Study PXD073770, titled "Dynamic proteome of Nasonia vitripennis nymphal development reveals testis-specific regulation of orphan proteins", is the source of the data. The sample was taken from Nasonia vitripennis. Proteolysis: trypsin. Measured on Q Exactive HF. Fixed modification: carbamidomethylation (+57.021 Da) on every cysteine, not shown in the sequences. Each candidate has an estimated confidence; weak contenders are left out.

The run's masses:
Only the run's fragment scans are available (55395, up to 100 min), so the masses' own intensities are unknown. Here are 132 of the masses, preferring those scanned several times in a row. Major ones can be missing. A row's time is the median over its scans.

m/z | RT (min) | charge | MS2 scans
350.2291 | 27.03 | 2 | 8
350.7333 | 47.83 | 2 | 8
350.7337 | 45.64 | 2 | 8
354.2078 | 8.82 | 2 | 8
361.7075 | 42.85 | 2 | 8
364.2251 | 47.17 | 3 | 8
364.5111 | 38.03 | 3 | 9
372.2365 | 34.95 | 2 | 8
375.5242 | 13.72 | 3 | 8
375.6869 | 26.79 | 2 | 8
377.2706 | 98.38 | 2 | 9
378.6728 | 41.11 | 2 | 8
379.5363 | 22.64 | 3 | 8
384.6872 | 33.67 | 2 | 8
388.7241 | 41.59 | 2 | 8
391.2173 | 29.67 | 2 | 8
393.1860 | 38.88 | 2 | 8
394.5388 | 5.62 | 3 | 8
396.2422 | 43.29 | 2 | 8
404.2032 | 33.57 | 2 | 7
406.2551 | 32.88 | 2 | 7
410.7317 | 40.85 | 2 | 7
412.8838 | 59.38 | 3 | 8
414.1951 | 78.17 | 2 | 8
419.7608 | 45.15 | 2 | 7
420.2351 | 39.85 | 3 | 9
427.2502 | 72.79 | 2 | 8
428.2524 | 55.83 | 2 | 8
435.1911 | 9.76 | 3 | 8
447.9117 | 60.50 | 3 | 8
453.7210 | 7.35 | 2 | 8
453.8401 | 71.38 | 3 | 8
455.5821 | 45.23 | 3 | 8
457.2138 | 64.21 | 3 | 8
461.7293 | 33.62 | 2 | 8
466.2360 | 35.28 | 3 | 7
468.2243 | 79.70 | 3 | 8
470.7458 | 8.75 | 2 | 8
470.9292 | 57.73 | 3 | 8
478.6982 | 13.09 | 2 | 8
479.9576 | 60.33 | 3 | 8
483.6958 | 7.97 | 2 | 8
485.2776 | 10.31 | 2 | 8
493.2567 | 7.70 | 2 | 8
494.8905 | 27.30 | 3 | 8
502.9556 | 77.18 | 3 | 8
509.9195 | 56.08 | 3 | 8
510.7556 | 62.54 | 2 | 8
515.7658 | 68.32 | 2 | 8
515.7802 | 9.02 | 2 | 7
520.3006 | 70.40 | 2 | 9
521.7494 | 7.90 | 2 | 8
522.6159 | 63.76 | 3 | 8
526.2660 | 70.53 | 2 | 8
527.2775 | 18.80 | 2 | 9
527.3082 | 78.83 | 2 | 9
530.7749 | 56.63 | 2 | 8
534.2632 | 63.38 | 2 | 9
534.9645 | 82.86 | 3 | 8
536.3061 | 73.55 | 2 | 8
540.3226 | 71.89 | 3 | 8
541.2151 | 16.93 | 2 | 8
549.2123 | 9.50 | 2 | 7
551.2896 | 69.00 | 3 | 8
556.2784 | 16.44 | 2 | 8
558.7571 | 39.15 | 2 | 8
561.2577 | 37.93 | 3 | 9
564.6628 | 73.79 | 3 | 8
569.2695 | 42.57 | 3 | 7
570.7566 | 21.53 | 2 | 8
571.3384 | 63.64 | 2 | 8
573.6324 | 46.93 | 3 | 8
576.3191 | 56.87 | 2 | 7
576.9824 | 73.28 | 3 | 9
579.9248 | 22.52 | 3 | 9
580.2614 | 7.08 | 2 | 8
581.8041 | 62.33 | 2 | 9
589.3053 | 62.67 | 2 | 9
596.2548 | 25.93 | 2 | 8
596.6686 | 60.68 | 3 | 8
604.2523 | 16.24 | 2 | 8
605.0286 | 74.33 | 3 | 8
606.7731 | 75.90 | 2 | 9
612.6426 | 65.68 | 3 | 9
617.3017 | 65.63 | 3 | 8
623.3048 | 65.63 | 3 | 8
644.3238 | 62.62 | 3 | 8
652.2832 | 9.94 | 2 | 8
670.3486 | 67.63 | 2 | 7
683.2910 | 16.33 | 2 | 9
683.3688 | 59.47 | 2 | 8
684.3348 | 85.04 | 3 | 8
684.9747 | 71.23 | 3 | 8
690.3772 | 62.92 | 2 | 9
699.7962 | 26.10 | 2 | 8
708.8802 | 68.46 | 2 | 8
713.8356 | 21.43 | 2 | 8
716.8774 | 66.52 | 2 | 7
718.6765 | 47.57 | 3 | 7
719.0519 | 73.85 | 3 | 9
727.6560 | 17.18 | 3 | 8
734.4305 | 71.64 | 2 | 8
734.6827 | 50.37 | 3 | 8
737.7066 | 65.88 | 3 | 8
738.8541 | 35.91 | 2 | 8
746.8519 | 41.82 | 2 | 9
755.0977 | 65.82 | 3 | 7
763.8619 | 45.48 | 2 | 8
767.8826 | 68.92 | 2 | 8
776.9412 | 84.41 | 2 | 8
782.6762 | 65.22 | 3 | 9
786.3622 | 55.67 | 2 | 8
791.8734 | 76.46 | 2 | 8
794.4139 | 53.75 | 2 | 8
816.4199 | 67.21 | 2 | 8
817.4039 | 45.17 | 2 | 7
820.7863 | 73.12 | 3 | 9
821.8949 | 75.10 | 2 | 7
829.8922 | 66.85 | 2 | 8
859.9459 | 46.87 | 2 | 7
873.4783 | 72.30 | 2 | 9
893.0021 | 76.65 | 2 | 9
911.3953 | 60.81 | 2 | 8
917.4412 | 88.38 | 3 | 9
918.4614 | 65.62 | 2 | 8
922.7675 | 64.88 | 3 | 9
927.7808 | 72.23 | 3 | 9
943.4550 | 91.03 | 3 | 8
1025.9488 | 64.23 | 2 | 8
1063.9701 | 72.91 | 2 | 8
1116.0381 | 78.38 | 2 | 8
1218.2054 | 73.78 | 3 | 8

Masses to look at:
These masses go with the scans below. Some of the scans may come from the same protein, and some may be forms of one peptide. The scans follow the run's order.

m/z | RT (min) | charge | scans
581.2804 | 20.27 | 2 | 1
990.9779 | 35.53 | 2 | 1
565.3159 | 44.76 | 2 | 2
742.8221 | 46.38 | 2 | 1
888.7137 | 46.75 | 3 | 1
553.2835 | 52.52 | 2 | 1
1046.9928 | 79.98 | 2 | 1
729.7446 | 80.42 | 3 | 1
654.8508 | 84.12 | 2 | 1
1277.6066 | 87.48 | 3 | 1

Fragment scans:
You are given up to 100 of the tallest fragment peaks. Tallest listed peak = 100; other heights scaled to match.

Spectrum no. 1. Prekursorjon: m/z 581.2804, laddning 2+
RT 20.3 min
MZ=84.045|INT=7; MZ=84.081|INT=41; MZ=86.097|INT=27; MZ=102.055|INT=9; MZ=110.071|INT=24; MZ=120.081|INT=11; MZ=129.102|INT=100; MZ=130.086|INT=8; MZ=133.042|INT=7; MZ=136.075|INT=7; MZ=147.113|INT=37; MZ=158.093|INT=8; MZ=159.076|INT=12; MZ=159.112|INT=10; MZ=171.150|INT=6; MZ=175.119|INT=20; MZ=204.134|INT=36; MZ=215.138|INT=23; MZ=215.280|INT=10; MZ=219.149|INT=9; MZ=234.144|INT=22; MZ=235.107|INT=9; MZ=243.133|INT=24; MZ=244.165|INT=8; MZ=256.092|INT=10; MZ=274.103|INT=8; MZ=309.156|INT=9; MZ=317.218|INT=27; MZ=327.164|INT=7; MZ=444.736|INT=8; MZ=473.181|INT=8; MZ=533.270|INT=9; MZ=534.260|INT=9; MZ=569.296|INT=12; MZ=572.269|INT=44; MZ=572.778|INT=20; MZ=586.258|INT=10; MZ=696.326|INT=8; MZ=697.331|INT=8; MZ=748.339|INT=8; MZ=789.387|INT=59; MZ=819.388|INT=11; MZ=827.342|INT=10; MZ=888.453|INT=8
Suggested sequence: EGSVGYHDIGK
Reliability: confident
Source protein: Ferric-chelate reductase 1 homolog (A0A7M7H6F7)
Peak labels:
y(1)+	147.11
y(2)+	204.13
y(3)+	317.22
y(5)+	569.30
y(7)+	789.39
y(8)+	888.45
y(8)++	444.74
b(3)+	274.10
y(1)-H2O+	129.10
y(1)-NH3+	130.09
b(3)-H2O+	256.09
a(1)+	102.06
a(2)+	159.08
parent-H2O++	572.27
internal GYHD	473.18
Imm-E-H2O	84.05
Imm-K-NH3	84.08
Imm-L/I	86.10
Imm-H	110.07
Imm-Y	136.08

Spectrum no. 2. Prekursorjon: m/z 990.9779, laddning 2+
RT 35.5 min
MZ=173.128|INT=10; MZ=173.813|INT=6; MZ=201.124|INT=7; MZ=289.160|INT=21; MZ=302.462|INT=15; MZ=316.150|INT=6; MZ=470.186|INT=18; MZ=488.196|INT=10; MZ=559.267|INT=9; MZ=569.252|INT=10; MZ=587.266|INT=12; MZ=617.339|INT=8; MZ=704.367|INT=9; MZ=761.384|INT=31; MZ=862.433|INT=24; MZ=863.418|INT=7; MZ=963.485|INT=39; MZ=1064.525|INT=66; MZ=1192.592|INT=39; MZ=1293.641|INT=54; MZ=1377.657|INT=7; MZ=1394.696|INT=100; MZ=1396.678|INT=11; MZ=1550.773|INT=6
Suggested sequence: SLDDGVTTQTTTGSTQVNR
Reliability: confident
Source protein: UBR-type domain-containing protein (A0A7M7QLY0)
Peak labels:
y(2)+	289.16
y(5)+	617.34
y(6)+	704.37
y(7)+	761.38
y(8)+	862.43
y(9)+	963.49
y(10)+	1064.53
y(11)+	1192.59
y(12)+	1293.64
y(13)+	1394.70
y(15)+	1550.77
b(2)+	201.12
b(3)+	316.15
b(5)+	488.20
b(6)+	587.27
y(13)-NH3+	1377.66
b(5)-H2O+	470.19
b(6)-H2O+	569.25
a(2)+	173.13

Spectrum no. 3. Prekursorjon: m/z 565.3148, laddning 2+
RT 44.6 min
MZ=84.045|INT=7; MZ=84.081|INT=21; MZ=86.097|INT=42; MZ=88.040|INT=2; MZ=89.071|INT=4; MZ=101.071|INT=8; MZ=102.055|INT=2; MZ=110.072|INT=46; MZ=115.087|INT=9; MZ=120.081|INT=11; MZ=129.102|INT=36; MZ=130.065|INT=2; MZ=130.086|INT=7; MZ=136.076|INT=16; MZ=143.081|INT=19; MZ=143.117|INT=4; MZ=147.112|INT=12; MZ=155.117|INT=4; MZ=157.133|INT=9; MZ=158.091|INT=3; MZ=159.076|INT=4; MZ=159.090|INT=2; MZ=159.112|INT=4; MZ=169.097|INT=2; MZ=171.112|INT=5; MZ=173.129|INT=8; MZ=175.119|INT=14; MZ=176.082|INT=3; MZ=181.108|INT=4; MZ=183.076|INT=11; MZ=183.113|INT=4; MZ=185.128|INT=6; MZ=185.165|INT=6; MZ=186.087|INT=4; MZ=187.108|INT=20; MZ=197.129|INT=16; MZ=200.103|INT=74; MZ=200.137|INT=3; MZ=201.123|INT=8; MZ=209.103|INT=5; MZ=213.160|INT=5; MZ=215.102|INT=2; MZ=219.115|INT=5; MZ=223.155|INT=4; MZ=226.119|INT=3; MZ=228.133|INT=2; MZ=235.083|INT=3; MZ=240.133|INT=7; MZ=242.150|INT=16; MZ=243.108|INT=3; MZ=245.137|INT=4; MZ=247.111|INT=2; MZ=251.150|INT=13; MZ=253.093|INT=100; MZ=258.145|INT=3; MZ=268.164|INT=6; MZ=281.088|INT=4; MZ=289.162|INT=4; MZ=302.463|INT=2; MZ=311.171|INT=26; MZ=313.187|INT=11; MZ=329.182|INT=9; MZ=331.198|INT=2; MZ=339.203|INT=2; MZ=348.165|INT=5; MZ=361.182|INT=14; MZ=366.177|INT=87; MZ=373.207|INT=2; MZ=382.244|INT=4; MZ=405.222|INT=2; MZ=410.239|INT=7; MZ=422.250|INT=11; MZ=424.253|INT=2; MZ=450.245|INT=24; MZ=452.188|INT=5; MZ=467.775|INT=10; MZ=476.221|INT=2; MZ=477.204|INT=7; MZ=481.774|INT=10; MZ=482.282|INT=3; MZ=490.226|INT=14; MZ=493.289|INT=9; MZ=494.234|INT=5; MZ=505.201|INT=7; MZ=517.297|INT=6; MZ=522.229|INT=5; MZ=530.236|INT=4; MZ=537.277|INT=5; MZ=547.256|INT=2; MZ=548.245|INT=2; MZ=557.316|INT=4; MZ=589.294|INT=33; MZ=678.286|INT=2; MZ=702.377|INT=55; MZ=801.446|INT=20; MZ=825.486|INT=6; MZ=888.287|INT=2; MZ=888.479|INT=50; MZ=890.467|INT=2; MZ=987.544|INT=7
Suggested sequence: AAVSVLVEGER
Reliability: confident
Source protein: Ferric-chelate reductase 1 homolog (A0A7M7H6F7)
Peak labels:
y(1)+	175.12
y(3)+	361.18
y(4)+	490.23
y(5)+	589.29
y(6)+	702.38
y(7)+	801.45
y(8)+	888.48
y(9)+	987.54
b(2)+	143.08
b(3)+	242.15
b(4)+	329.18
y(1)-NH3+	158.09
b(4)-H2O+	311.17
b(5)-H2O+	410.24
a(2)+	115.09
internal AVS-H2O	240.13
internal AVS	258.15
Imm-E-H2O	84.05
Imm-L/I	86.10
Imm-E	102.06

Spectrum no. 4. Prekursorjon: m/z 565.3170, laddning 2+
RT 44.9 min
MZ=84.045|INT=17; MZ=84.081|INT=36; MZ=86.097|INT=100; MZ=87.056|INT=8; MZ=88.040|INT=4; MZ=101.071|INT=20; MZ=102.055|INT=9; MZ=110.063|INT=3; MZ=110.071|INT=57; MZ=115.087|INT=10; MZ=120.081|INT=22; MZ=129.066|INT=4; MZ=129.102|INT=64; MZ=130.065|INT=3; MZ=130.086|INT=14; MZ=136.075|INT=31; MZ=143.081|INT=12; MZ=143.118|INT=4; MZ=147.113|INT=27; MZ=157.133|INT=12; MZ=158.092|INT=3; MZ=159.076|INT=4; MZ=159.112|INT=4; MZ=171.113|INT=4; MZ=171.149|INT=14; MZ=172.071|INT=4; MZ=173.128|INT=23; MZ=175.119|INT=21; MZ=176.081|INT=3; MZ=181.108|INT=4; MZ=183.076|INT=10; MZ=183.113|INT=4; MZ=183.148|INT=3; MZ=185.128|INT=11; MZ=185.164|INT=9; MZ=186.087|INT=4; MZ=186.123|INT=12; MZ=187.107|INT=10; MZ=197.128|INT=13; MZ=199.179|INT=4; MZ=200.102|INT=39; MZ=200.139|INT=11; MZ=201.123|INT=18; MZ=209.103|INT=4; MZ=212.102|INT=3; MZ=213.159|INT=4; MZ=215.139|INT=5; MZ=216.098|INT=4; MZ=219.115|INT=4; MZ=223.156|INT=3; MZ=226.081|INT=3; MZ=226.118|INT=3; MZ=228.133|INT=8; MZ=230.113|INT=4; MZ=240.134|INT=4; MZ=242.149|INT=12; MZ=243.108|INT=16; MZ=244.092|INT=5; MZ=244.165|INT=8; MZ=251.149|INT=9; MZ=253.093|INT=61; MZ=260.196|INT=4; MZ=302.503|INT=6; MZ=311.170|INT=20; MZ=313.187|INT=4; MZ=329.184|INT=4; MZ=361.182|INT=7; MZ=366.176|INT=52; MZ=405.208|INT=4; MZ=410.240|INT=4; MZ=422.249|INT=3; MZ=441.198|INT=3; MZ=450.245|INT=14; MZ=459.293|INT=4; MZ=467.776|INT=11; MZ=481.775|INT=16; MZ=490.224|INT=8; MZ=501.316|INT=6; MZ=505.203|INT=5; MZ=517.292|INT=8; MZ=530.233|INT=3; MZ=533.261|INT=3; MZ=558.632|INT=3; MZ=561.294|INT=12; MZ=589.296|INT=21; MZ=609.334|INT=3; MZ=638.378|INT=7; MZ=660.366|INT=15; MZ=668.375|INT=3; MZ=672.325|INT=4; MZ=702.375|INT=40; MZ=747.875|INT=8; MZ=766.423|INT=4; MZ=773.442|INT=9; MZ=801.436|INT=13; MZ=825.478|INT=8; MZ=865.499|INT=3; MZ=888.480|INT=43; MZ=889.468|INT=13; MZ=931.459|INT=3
The same precursor as scan 3 and at about the same time. Recurring here: scan 3's b(4)+, y(1)+, y(3)+, y(4)+, y(5)+, y(6)+, y(7)+ and y(8)+.
Suggested sequence: AAVSVLVEGER
Reliability: confident
Source protein: Ferric-chelate reductase 1 homolog (A0A7M7H6F7)
Peak labels:
y(1)+	175.12
y(3)+	361.18
y(4)+	490.22
y(5)+	589.30
y(6)+	702.38
y(7)+	801.44
y(8)+	888.48
b(2)+	143.08
b(3)+	242.15
b(4)+	329.18
y(1)-NH3+	158.09
b(4)-H2O+	311.17
b(5)-H2O+	410.24
a(2)+	115.09
Imm-E-H2O	84.05
Imm-L/I	86.10
Imm-E	102.06
Likely also present: GNALLVGVGGSGK [z=2] - y(1)+ 147.11, b(2)+ 172.07, b(3)+ 243.11, y(5)+ 405.21, y(7)+ 561.29, y(8)+ 660.37

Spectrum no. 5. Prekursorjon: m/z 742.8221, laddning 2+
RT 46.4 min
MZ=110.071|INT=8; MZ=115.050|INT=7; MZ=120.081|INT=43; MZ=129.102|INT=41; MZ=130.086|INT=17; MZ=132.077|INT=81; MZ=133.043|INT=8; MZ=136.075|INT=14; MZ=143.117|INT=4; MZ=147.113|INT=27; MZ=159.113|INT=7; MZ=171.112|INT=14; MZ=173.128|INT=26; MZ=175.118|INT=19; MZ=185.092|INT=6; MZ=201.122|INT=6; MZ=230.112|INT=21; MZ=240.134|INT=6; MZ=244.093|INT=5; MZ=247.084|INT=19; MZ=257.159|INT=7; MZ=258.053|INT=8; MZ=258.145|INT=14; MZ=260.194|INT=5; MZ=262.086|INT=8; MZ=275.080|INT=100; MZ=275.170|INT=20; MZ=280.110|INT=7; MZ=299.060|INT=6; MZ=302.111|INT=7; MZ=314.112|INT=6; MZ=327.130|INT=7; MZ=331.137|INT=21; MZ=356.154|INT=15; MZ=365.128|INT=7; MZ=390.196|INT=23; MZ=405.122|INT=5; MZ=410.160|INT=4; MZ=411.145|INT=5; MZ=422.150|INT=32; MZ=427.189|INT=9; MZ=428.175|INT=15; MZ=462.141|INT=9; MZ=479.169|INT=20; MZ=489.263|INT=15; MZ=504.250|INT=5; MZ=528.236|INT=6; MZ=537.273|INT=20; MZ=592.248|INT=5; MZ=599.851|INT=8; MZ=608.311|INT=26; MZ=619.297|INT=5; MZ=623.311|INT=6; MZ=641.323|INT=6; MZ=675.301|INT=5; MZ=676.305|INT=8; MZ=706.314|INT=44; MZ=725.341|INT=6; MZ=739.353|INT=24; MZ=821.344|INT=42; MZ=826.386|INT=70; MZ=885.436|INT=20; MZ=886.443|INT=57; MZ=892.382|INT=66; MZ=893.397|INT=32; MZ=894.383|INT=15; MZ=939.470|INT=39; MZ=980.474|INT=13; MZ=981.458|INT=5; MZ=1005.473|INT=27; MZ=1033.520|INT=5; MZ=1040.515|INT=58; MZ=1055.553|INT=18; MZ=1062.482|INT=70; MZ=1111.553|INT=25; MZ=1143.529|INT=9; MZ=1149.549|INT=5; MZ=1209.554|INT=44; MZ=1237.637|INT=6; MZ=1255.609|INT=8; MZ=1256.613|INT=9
Suggested sequence: NCFGLADGCVDQK at M+1
Reliability: confident
Source protein: Ferric-chelate reductase 1 homolog (A0A7M7H6F7)
Peak labels:
y(1)+	147.11
y(2)+	275.17
y(3)+	390.20
y(4)+	489.26
y(6)+	706.31
y(7)+	821.34
y(8)+	892.38
y(9)+	1005.47
y(10)+	1062.48
y(11)+	1209.55
b(2)+	275.08
b(3)+	422.15
b(4)+	479.17
b(5)+	592.25
y(1)-H2O+	129.10
y(1)-NH3+	130.09
y(2)-H2O+	257.16
y(2)-NH3+	258.15
b(2)-NH3+	258.05
b(3)-NH3+	405.12
b(4)-NH3+	462.14
a(2)+	247.08
internal GL-CO	143.12
internal GL	171.11
internal DQ	244.09
internal CFG	365.13
Imm-F	120.08
Imm-C(cam)	133.04

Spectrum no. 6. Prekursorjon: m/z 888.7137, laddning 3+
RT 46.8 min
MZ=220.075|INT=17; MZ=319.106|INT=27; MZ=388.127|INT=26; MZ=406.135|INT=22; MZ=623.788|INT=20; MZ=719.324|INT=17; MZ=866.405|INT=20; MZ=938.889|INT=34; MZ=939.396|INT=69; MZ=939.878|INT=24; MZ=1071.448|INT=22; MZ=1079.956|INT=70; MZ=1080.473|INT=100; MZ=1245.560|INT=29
Suggested sequence: CSASVPANPGVCANCGENVFQCHK at M+1
Reliability: possible
Source protein: UBR-type domain-containing protein (A0A7M7QLY0), if the peptide is right
Peak labels:
y(5)+	719.32
y(16)++	938.89
y(19)++	1079.96
b(3)+	319.11
b(4)+	406.14
y(19)-NH3++	1071.45
b(4)-H2O+	388.13
a(2)+	220.08
y(16)++ iso1	939.40

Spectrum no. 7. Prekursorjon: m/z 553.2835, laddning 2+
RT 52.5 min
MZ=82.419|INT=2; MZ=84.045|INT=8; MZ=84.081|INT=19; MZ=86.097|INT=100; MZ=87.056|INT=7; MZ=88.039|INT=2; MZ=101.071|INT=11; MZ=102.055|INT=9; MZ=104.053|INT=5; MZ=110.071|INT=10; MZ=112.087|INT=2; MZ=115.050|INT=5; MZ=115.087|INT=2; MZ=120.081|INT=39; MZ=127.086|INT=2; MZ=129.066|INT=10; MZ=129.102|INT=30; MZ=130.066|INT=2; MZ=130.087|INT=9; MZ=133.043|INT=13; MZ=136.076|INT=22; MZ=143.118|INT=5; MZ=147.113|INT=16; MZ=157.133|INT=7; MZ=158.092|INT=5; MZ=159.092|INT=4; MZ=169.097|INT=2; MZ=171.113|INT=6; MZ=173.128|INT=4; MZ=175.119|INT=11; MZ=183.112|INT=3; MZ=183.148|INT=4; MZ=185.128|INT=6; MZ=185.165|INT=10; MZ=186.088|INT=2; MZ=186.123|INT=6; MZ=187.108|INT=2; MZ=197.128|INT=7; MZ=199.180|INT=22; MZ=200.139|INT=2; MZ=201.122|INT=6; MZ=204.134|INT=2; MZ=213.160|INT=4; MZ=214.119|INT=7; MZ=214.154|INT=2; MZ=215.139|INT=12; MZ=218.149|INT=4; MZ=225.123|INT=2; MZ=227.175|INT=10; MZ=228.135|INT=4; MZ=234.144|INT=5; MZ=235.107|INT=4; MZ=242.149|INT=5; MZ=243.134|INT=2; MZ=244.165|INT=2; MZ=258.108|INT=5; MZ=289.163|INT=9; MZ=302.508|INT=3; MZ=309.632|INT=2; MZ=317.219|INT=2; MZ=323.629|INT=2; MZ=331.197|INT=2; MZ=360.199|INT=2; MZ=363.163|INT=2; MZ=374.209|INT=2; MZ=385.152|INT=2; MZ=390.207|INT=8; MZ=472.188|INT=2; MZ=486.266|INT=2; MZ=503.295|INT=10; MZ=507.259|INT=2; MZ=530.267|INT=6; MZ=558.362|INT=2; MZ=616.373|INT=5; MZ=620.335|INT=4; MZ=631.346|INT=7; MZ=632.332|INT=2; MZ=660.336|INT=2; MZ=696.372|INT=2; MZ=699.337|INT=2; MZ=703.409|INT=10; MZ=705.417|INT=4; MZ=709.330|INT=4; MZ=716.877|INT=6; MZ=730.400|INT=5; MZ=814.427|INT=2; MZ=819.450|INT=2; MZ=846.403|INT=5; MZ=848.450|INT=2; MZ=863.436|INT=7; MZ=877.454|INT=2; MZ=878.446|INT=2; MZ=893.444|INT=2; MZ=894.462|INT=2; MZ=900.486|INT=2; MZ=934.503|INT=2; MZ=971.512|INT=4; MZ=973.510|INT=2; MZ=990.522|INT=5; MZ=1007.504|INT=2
Suggested sequence: ELCSLLTNR
Reliability: probable
Source protein: UBR-type domain-containing protein (A0A7M7QLY0)
Peak labels:
y(1)+	175.12
y(2)+	289.16
y(3)+	390.21
y(4)+	503.30
y(5)+	616.37
y(6)+	703.41
y(7)+	863.44
b(2)+	243.13
y(1)-NH3+	158.09
y(4)-NH3+	486.27
y(7)-NH3+	846.40
b(2)-H2O+	225.12
b(3)-H2O+	385.15
b(4)-H2O+	472.19
a(1)+	102.06
a(2)+	215.14
Imm-E-H2O	84.05
Imm-L/I	86.10
Imm-N	87.06
Imm-R-NH3	112.09
Imm-C(cam)	133.04

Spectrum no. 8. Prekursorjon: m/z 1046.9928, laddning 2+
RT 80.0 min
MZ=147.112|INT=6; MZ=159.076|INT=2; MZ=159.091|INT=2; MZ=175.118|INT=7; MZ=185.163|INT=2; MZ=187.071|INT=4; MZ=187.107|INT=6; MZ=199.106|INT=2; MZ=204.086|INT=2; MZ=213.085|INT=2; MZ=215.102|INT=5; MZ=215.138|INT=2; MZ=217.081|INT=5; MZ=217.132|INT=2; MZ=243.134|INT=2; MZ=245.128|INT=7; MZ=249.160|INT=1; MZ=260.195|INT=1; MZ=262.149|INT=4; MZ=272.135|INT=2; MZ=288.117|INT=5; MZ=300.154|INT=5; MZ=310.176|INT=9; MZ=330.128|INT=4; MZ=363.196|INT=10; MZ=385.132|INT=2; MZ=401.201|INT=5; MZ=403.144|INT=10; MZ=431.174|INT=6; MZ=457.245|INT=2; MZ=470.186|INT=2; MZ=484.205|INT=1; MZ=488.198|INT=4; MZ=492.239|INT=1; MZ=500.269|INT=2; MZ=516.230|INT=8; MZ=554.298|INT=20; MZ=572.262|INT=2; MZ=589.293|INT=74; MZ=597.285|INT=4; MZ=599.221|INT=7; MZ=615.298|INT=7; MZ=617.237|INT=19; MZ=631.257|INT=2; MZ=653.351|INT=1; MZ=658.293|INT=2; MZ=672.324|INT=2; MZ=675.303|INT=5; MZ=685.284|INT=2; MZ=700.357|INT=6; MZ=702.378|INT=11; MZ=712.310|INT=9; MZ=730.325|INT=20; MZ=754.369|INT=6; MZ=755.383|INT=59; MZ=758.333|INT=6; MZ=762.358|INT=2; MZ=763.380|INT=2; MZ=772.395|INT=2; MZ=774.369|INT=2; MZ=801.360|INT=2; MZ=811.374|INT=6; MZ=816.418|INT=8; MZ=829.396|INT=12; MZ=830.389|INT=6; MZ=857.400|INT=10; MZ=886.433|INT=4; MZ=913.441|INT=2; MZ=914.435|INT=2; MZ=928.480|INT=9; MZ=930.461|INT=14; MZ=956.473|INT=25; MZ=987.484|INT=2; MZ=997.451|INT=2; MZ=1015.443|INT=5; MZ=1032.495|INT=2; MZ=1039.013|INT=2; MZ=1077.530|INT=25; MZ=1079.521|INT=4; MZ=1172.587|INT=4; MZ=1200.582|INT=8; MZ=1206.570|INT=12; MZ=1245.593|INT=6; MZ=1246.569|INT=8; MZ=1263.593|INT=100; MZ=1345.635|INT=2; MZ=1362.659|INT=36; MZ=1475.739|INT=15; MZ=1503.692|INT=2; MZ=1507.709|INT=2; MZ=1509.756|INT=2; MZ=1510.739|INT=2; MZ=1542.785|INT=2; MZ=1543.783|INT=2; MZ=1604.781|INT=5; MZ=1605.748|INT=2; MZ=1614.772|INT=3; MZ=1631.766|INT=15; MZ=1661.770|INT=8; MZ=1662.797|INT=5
Suggested sequence: DVDTGELVGEFNNLPETSR at M+1
Reliability: confident
Source protein: Ferric-chelate reductase 1 homolog (A0A7M7H6F7)
Peak labels:
y(1)+	175.12
y(2)+	262.15
y(3)+	363.20
y(4)+	492.24
y(5)+	589.29
y(6)+	702.38
y(7)+	816.42
y(8)+	930.46
y(9)+	1077.53
y(10)+	1206.57
y(11)+	1263.59
y(12)+	1362.66
y(13)+	1475.74
y(14)+	1604.78
b(2)+	215.10
b(3)+	330.13
b(4)+	431.17
b(5)+	488.20
b(6)+	617.24
b(7)+	730.33
b(8)+	829.40
b(10)+	1015.44
b(14)+	1503.69
y(5)-NH3+	572.26
y(8)-NH3+	913.44
y(11)-H2O+	1245.59
y(11)-NH3+	1246.57
y(12)-NH3+	1345.64
b(5)-H2O+	470.19
b(6)-H2O+	599.22
b(7)-H2O+	712.31
b(8)-H2O+	811.37
b(10)-H2O+	997.45
a(2)+	187.11
internal TG	159.08
internal GE	187.07
internal EL-CO	215.14
internal DT	217.08
internal EL	243.13
internal TGE	288.12
internal GEL	300.15
internal TGEL	401.20
internal DTGE	403.14

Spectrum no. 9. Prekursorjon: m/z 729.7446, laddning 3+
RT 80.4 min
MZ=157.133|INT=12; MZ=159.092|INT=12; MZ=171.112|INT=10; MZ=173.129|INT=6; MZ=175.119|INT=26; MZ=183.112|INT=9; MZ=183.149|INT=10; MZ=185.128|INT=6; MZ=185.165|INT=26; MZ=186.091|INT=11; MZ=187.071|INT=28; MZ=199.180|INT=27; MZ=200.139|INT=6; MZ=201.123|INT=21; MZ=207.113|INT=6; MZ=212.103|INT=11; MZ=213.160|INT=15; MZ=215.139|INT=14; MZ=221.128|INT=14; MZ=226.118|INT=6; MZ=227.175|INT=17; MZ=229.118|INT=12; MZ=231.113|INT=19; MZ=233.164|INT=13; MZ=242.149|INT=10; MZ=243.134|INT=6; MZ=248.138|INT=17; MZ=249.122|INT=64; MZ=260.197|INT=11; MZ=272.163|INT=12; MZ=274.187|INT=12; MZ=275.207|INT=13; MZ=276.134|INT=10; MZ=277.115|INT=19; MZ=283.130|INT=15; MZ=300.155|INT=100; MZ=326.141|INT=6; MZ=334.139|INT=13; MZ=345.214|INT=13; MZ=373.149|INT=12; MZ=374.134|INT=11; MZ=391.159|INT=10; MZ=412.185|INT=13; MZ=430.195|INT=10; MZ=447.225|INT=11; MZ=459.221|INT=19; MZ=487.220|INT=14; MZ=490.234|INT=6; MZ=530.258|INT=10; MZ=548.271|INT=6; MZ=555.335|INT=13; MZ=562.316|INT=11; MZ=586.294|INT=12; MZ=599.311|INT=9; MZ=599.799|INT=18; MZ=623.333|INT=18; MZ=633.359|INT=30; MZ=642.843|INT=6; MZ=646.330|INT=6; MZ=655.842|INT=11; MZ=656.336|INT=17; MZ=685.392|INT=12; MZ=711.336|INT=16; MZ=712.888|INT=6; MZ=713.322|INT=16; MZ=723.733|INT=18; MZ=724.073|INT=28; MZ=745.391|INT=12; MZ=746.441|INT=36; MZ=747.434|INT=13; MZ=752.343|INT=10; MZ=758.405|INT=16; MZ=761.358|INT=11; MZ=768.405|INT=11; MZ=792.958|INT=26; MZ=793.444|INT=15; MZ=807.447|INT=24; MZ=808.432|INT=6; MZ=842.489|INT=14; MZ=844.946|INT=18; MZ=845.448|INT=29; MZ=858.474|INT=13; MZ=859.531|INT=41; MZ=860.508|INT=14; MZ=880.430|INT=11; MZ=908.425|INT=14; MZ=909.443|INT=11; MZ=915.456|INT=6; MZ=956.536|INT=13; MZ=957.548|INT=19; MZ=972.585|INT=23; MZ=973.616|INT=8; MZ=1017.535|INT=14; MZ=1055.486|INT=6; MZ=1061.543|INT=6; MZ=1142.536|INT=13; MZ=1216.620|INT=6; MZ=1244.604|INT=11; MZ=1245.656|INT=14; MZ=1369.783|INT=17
Suggested sequence: QFDLVSKPYHLLLAAGSSLK
Reliability: confident
Source protein: Ferric-chelate reductase 1 homolog (A0A7M7H6F7)
Peak labels:
y(2)+	260.20
y(6)+	562.32
y(7)+	633.36
y(8)+	746.44
y(9)+	859.53
y(11)++	555.34
y(13)+	1369.78
y(13)++	685.39
y(15)++	792.96
y(16)++	842.49
y(18)++	956.54
b(2)+	276.13
b(3)+	391.16
b(3)-H2O+	373.15
b(3)-NH3+	374.13
b(4)-NH3+	487.22
b(5)-NH3+	586.29
b(9)-NH3+	1061.54
b(10)-H2O++	599.31
b(10)-NH3++	599.80
b(11)-H2O++	655.84
b(11)-NH3++	656.34
b(12)-NH3++	712.89
a(2)+	248.14
parent-H2O+++	723.73
parent-NH3+++	724.07

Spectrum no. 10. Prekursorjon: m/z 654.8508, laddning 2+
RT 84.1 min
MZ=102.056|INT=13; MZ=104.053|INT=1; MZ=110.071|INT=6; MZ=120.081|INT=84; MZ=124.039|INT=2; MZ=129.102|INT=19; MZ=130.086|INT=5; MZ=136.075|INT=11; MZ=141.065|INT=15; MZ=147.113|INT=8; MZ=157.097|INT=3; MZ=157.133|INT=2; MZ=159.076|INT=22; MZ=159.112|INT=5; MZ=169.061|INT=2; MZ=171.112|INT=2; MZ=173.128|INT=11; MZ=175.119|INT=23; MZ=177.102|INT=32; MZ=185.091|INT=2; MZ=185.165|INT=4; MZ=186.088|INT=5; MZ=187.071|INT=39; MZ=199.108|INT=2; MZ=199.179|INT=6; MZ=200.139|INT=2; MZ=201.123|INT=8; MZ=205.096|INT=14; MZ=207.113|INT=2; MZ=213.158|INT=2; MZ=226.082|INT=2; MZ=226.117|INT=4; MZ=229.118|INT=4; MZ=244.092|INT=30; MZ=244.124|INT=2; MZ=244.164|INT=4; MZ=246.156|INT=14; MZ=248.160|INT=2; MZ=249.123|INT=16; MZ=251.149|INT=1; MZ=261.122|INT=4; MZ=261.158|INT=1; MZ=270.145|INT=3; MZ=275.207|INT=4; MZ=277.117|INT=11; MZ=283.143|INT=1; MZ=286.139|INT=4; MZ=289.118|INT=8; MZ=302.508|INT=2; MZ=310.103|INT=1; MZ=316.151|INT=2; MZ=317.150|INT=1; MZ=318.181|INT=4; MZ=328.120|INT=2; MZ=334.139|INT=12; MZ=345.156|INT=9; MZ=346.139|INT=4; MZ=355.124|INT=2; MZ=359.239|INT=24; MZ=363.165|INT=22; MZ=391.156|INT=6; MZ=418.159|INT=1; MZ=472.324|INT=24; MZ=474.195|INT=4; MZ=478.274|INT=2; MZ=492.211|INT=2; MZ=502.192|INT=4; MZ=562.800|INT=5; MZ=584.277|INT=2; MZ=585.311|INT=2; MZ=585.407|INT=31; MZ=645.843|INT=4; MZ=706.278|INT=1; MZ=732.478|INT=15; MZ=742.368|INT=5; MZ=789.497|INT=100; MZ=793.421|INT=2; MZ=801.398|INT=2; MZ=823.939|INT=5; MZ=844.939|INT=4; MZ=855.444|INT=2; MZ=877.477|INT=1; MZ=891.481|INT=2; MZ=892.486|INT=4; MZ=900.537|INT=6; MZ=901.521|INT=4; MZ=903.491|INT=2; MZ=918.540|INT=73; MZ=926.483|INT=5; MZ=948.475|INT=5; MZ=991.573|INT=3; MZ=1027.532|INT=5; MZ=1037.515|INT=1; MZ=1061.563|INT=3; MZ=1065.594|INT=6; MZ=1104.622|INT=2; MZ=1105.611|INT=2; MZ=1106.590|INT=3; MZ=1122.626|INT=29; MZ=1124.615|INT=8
Suggested sequence: GEGFEGFLILAR
Reliability: confident
Source protein: Ferric-chelate reductase 1 homolog (A0A7M7H6F7)
Peak labels:
y(1)+	175.12
y(2)+	246.16
y(3)+	359.24
y(4)+	472.32
y(5)+	585.41
y(6)+	732.48
y(7)+	789.50
y(8)+	918.54
y(10)+	1122.63
b(2)+	187.07
b(3)+	244.09
b(4)+	391.16
y(10)-H2O+	1104.62
y(10)-NH3+	1105.61
b(2)-H2O+	169.06
b(3)-H2O+	226.08
b(5)-H2O+	502.19
b(7)-H2O+	706.28
a(2)+	159.08
a(4)+	363.17
parent-H2O++	645.84
internal GF-CO	177.10
internal GF	205.10
internal FE-CO	249.12
internal FL	261.16
internal FE	277.12
internal GFL	318.18
internal EGF	334.14
Imm-E	102.06
Imm-F	120.08

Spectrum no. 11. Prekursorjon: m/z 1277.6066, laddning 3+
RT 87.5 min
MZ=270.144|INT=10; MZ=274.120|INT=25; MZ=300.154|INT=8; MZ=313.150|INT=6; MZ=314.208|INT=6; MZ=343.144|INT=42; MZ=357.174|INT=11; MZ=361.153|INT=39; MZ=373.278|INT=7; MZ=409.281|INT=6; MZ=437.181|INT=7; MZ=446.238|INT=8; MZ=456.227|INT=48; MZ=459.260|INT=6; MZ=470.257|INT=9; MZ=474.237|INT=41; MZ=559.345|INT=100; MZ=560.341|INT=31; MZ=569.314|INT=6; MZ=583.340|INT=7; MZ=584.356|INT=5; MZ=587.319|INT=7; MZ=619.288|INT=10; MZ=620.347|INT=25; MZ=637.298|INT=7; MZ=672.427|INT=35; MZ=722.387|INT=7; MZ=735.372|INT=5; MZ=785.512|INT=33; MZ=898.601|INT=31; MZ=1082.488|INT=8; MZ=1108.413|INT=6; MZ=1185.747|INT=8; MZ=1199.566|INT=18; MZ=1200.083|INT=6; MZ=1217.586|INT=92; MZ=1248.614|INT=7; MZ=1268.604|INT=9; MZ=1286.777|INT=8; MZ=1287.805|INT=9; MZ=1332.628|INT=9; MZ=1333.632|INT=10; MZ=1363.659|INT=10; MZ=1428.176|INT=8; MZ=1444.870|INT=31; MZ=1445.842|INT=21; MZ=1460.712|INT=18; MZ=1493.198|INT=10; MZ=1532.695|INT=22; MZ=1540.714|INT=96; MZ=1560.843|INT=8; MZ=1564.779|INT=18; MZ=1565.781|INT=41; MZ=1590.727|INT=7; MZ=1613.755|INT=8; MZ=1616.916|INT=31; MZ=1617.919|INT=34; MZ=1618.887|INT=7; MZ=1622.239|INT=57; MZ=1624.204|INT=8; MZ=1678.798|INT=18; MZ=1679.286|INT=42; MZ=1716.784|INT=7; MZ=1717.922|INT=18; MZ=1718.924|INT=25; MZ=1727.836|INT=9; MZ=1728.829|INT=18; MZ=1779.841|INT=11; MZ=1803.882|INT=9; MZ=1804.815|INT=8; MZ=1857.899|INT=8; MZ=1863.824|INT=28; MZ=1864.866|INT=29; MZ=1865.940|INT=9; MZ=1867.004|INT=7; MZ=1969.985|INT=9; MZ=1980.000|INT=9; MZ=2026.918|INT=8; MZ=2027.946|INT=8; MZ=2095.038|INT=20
Suggested sequence: LCSIIYPEENDVGEFFLTLEKDPQQEDFLQGR at M+1
Reliability: possible
Alternative assignments: LCSIIYPEEN(deam)DVGEFFLTLEKDPQQEDFLQGR (unlikely)
Source protein: UBR-type domain-containing protein (A0A7M7QLY0)
Peak labels, assuming the first:
y(5)+	620.35
y(6)+	735.37
y(10)+	1217.59
y(11)+	1332.63
y(12)+	1460.71
y(15)+	1803.88
y(21)++	1248.61
y(26)++	1540.71
y(27)++	1622.24
y(28)++	1678.80
b(2)+	274.12
b(3)+	361.15
b(4)+	474.24
b(5)+	587.32
b(17)+	2026.92
b(28)++	1679.29
y(10)-H2O+	1199.57
y(27)-NH3++	1613.76
b(3)-H2O+	343.14
b(4)-H2O+	456.23
b(5)-H2O+	569.31
a(4)+	446.24
internal SII	314.21
y(11)+ iso1	1333.63

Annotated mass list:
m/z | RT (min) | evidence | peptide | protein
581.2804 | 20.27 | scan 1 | EGSVGYHDIGK | Ferric-chelate reductase 1 homolog (A0A7M7H6F7)
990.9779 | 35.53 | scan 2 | SLDDGVTTQTTTGSTQVNR | UBR-type domain-containing protein (A0A7M7QLY0)
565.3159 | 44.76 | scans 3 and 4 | AAVSVLVEGER | Ferric-chelate reductase 1 homolog (A0A7M7H6F7)
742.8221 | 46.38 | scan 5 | NCFGLADGCVDQK at M+1 | Ferric-chelate reductase 1 homolog (A0A7M7H6F7)
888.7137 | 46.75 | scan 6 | CSASVPANPGVCANCGENVFQCHK at M+1 (uncertain) | UBR-type domain-containing protein (A0A7M7QLY0), if the peptide is right
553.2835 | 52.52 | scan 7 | ELCSLLTNR | UBR-type domain-containing protein (A0A7M7QLY0)
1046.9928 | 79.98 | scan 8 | DVDTGELVGEFNNLPETSR at M+1 | Ferric-chelate reductase 1 homolog (A0A7M7H6F7)
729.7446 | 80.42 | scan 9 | QFDLVSKPYHLLLAAGSSLK | Ferric-chelate reductase 1 homolog (A0A7M7H6F7)
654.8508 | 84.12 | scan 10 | GEGFEGFLILAR | Ferric-chelate reductase 1 homolog (A0A7M7H6F7)
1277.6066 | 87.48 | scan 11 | LCSIIYPEENDVGEFFLTLEKDPQQEDFLQGR at M+1 (uncertain) | UBR-type domain-containing protein (A0A7M7QLY0)

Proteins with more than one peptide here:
- Scans 1, 3, 4, 5, 8, 9 and 10: 6 peptides of Ferric-chelate reductase 1 homolog (A0A7M7H6F7). These scans cover residues 77-107, 217-229, 233-243 and 331-361 of its 629 residues.
- Scans 2, 7 and 11: 3 peptides of UBR-type domain-containing protein (A0A7M7QLY0). These scans cover residues 3894-3912, 4055-4063 and 4446-4477 of its 5298 residues. Scan 6 may belong here too.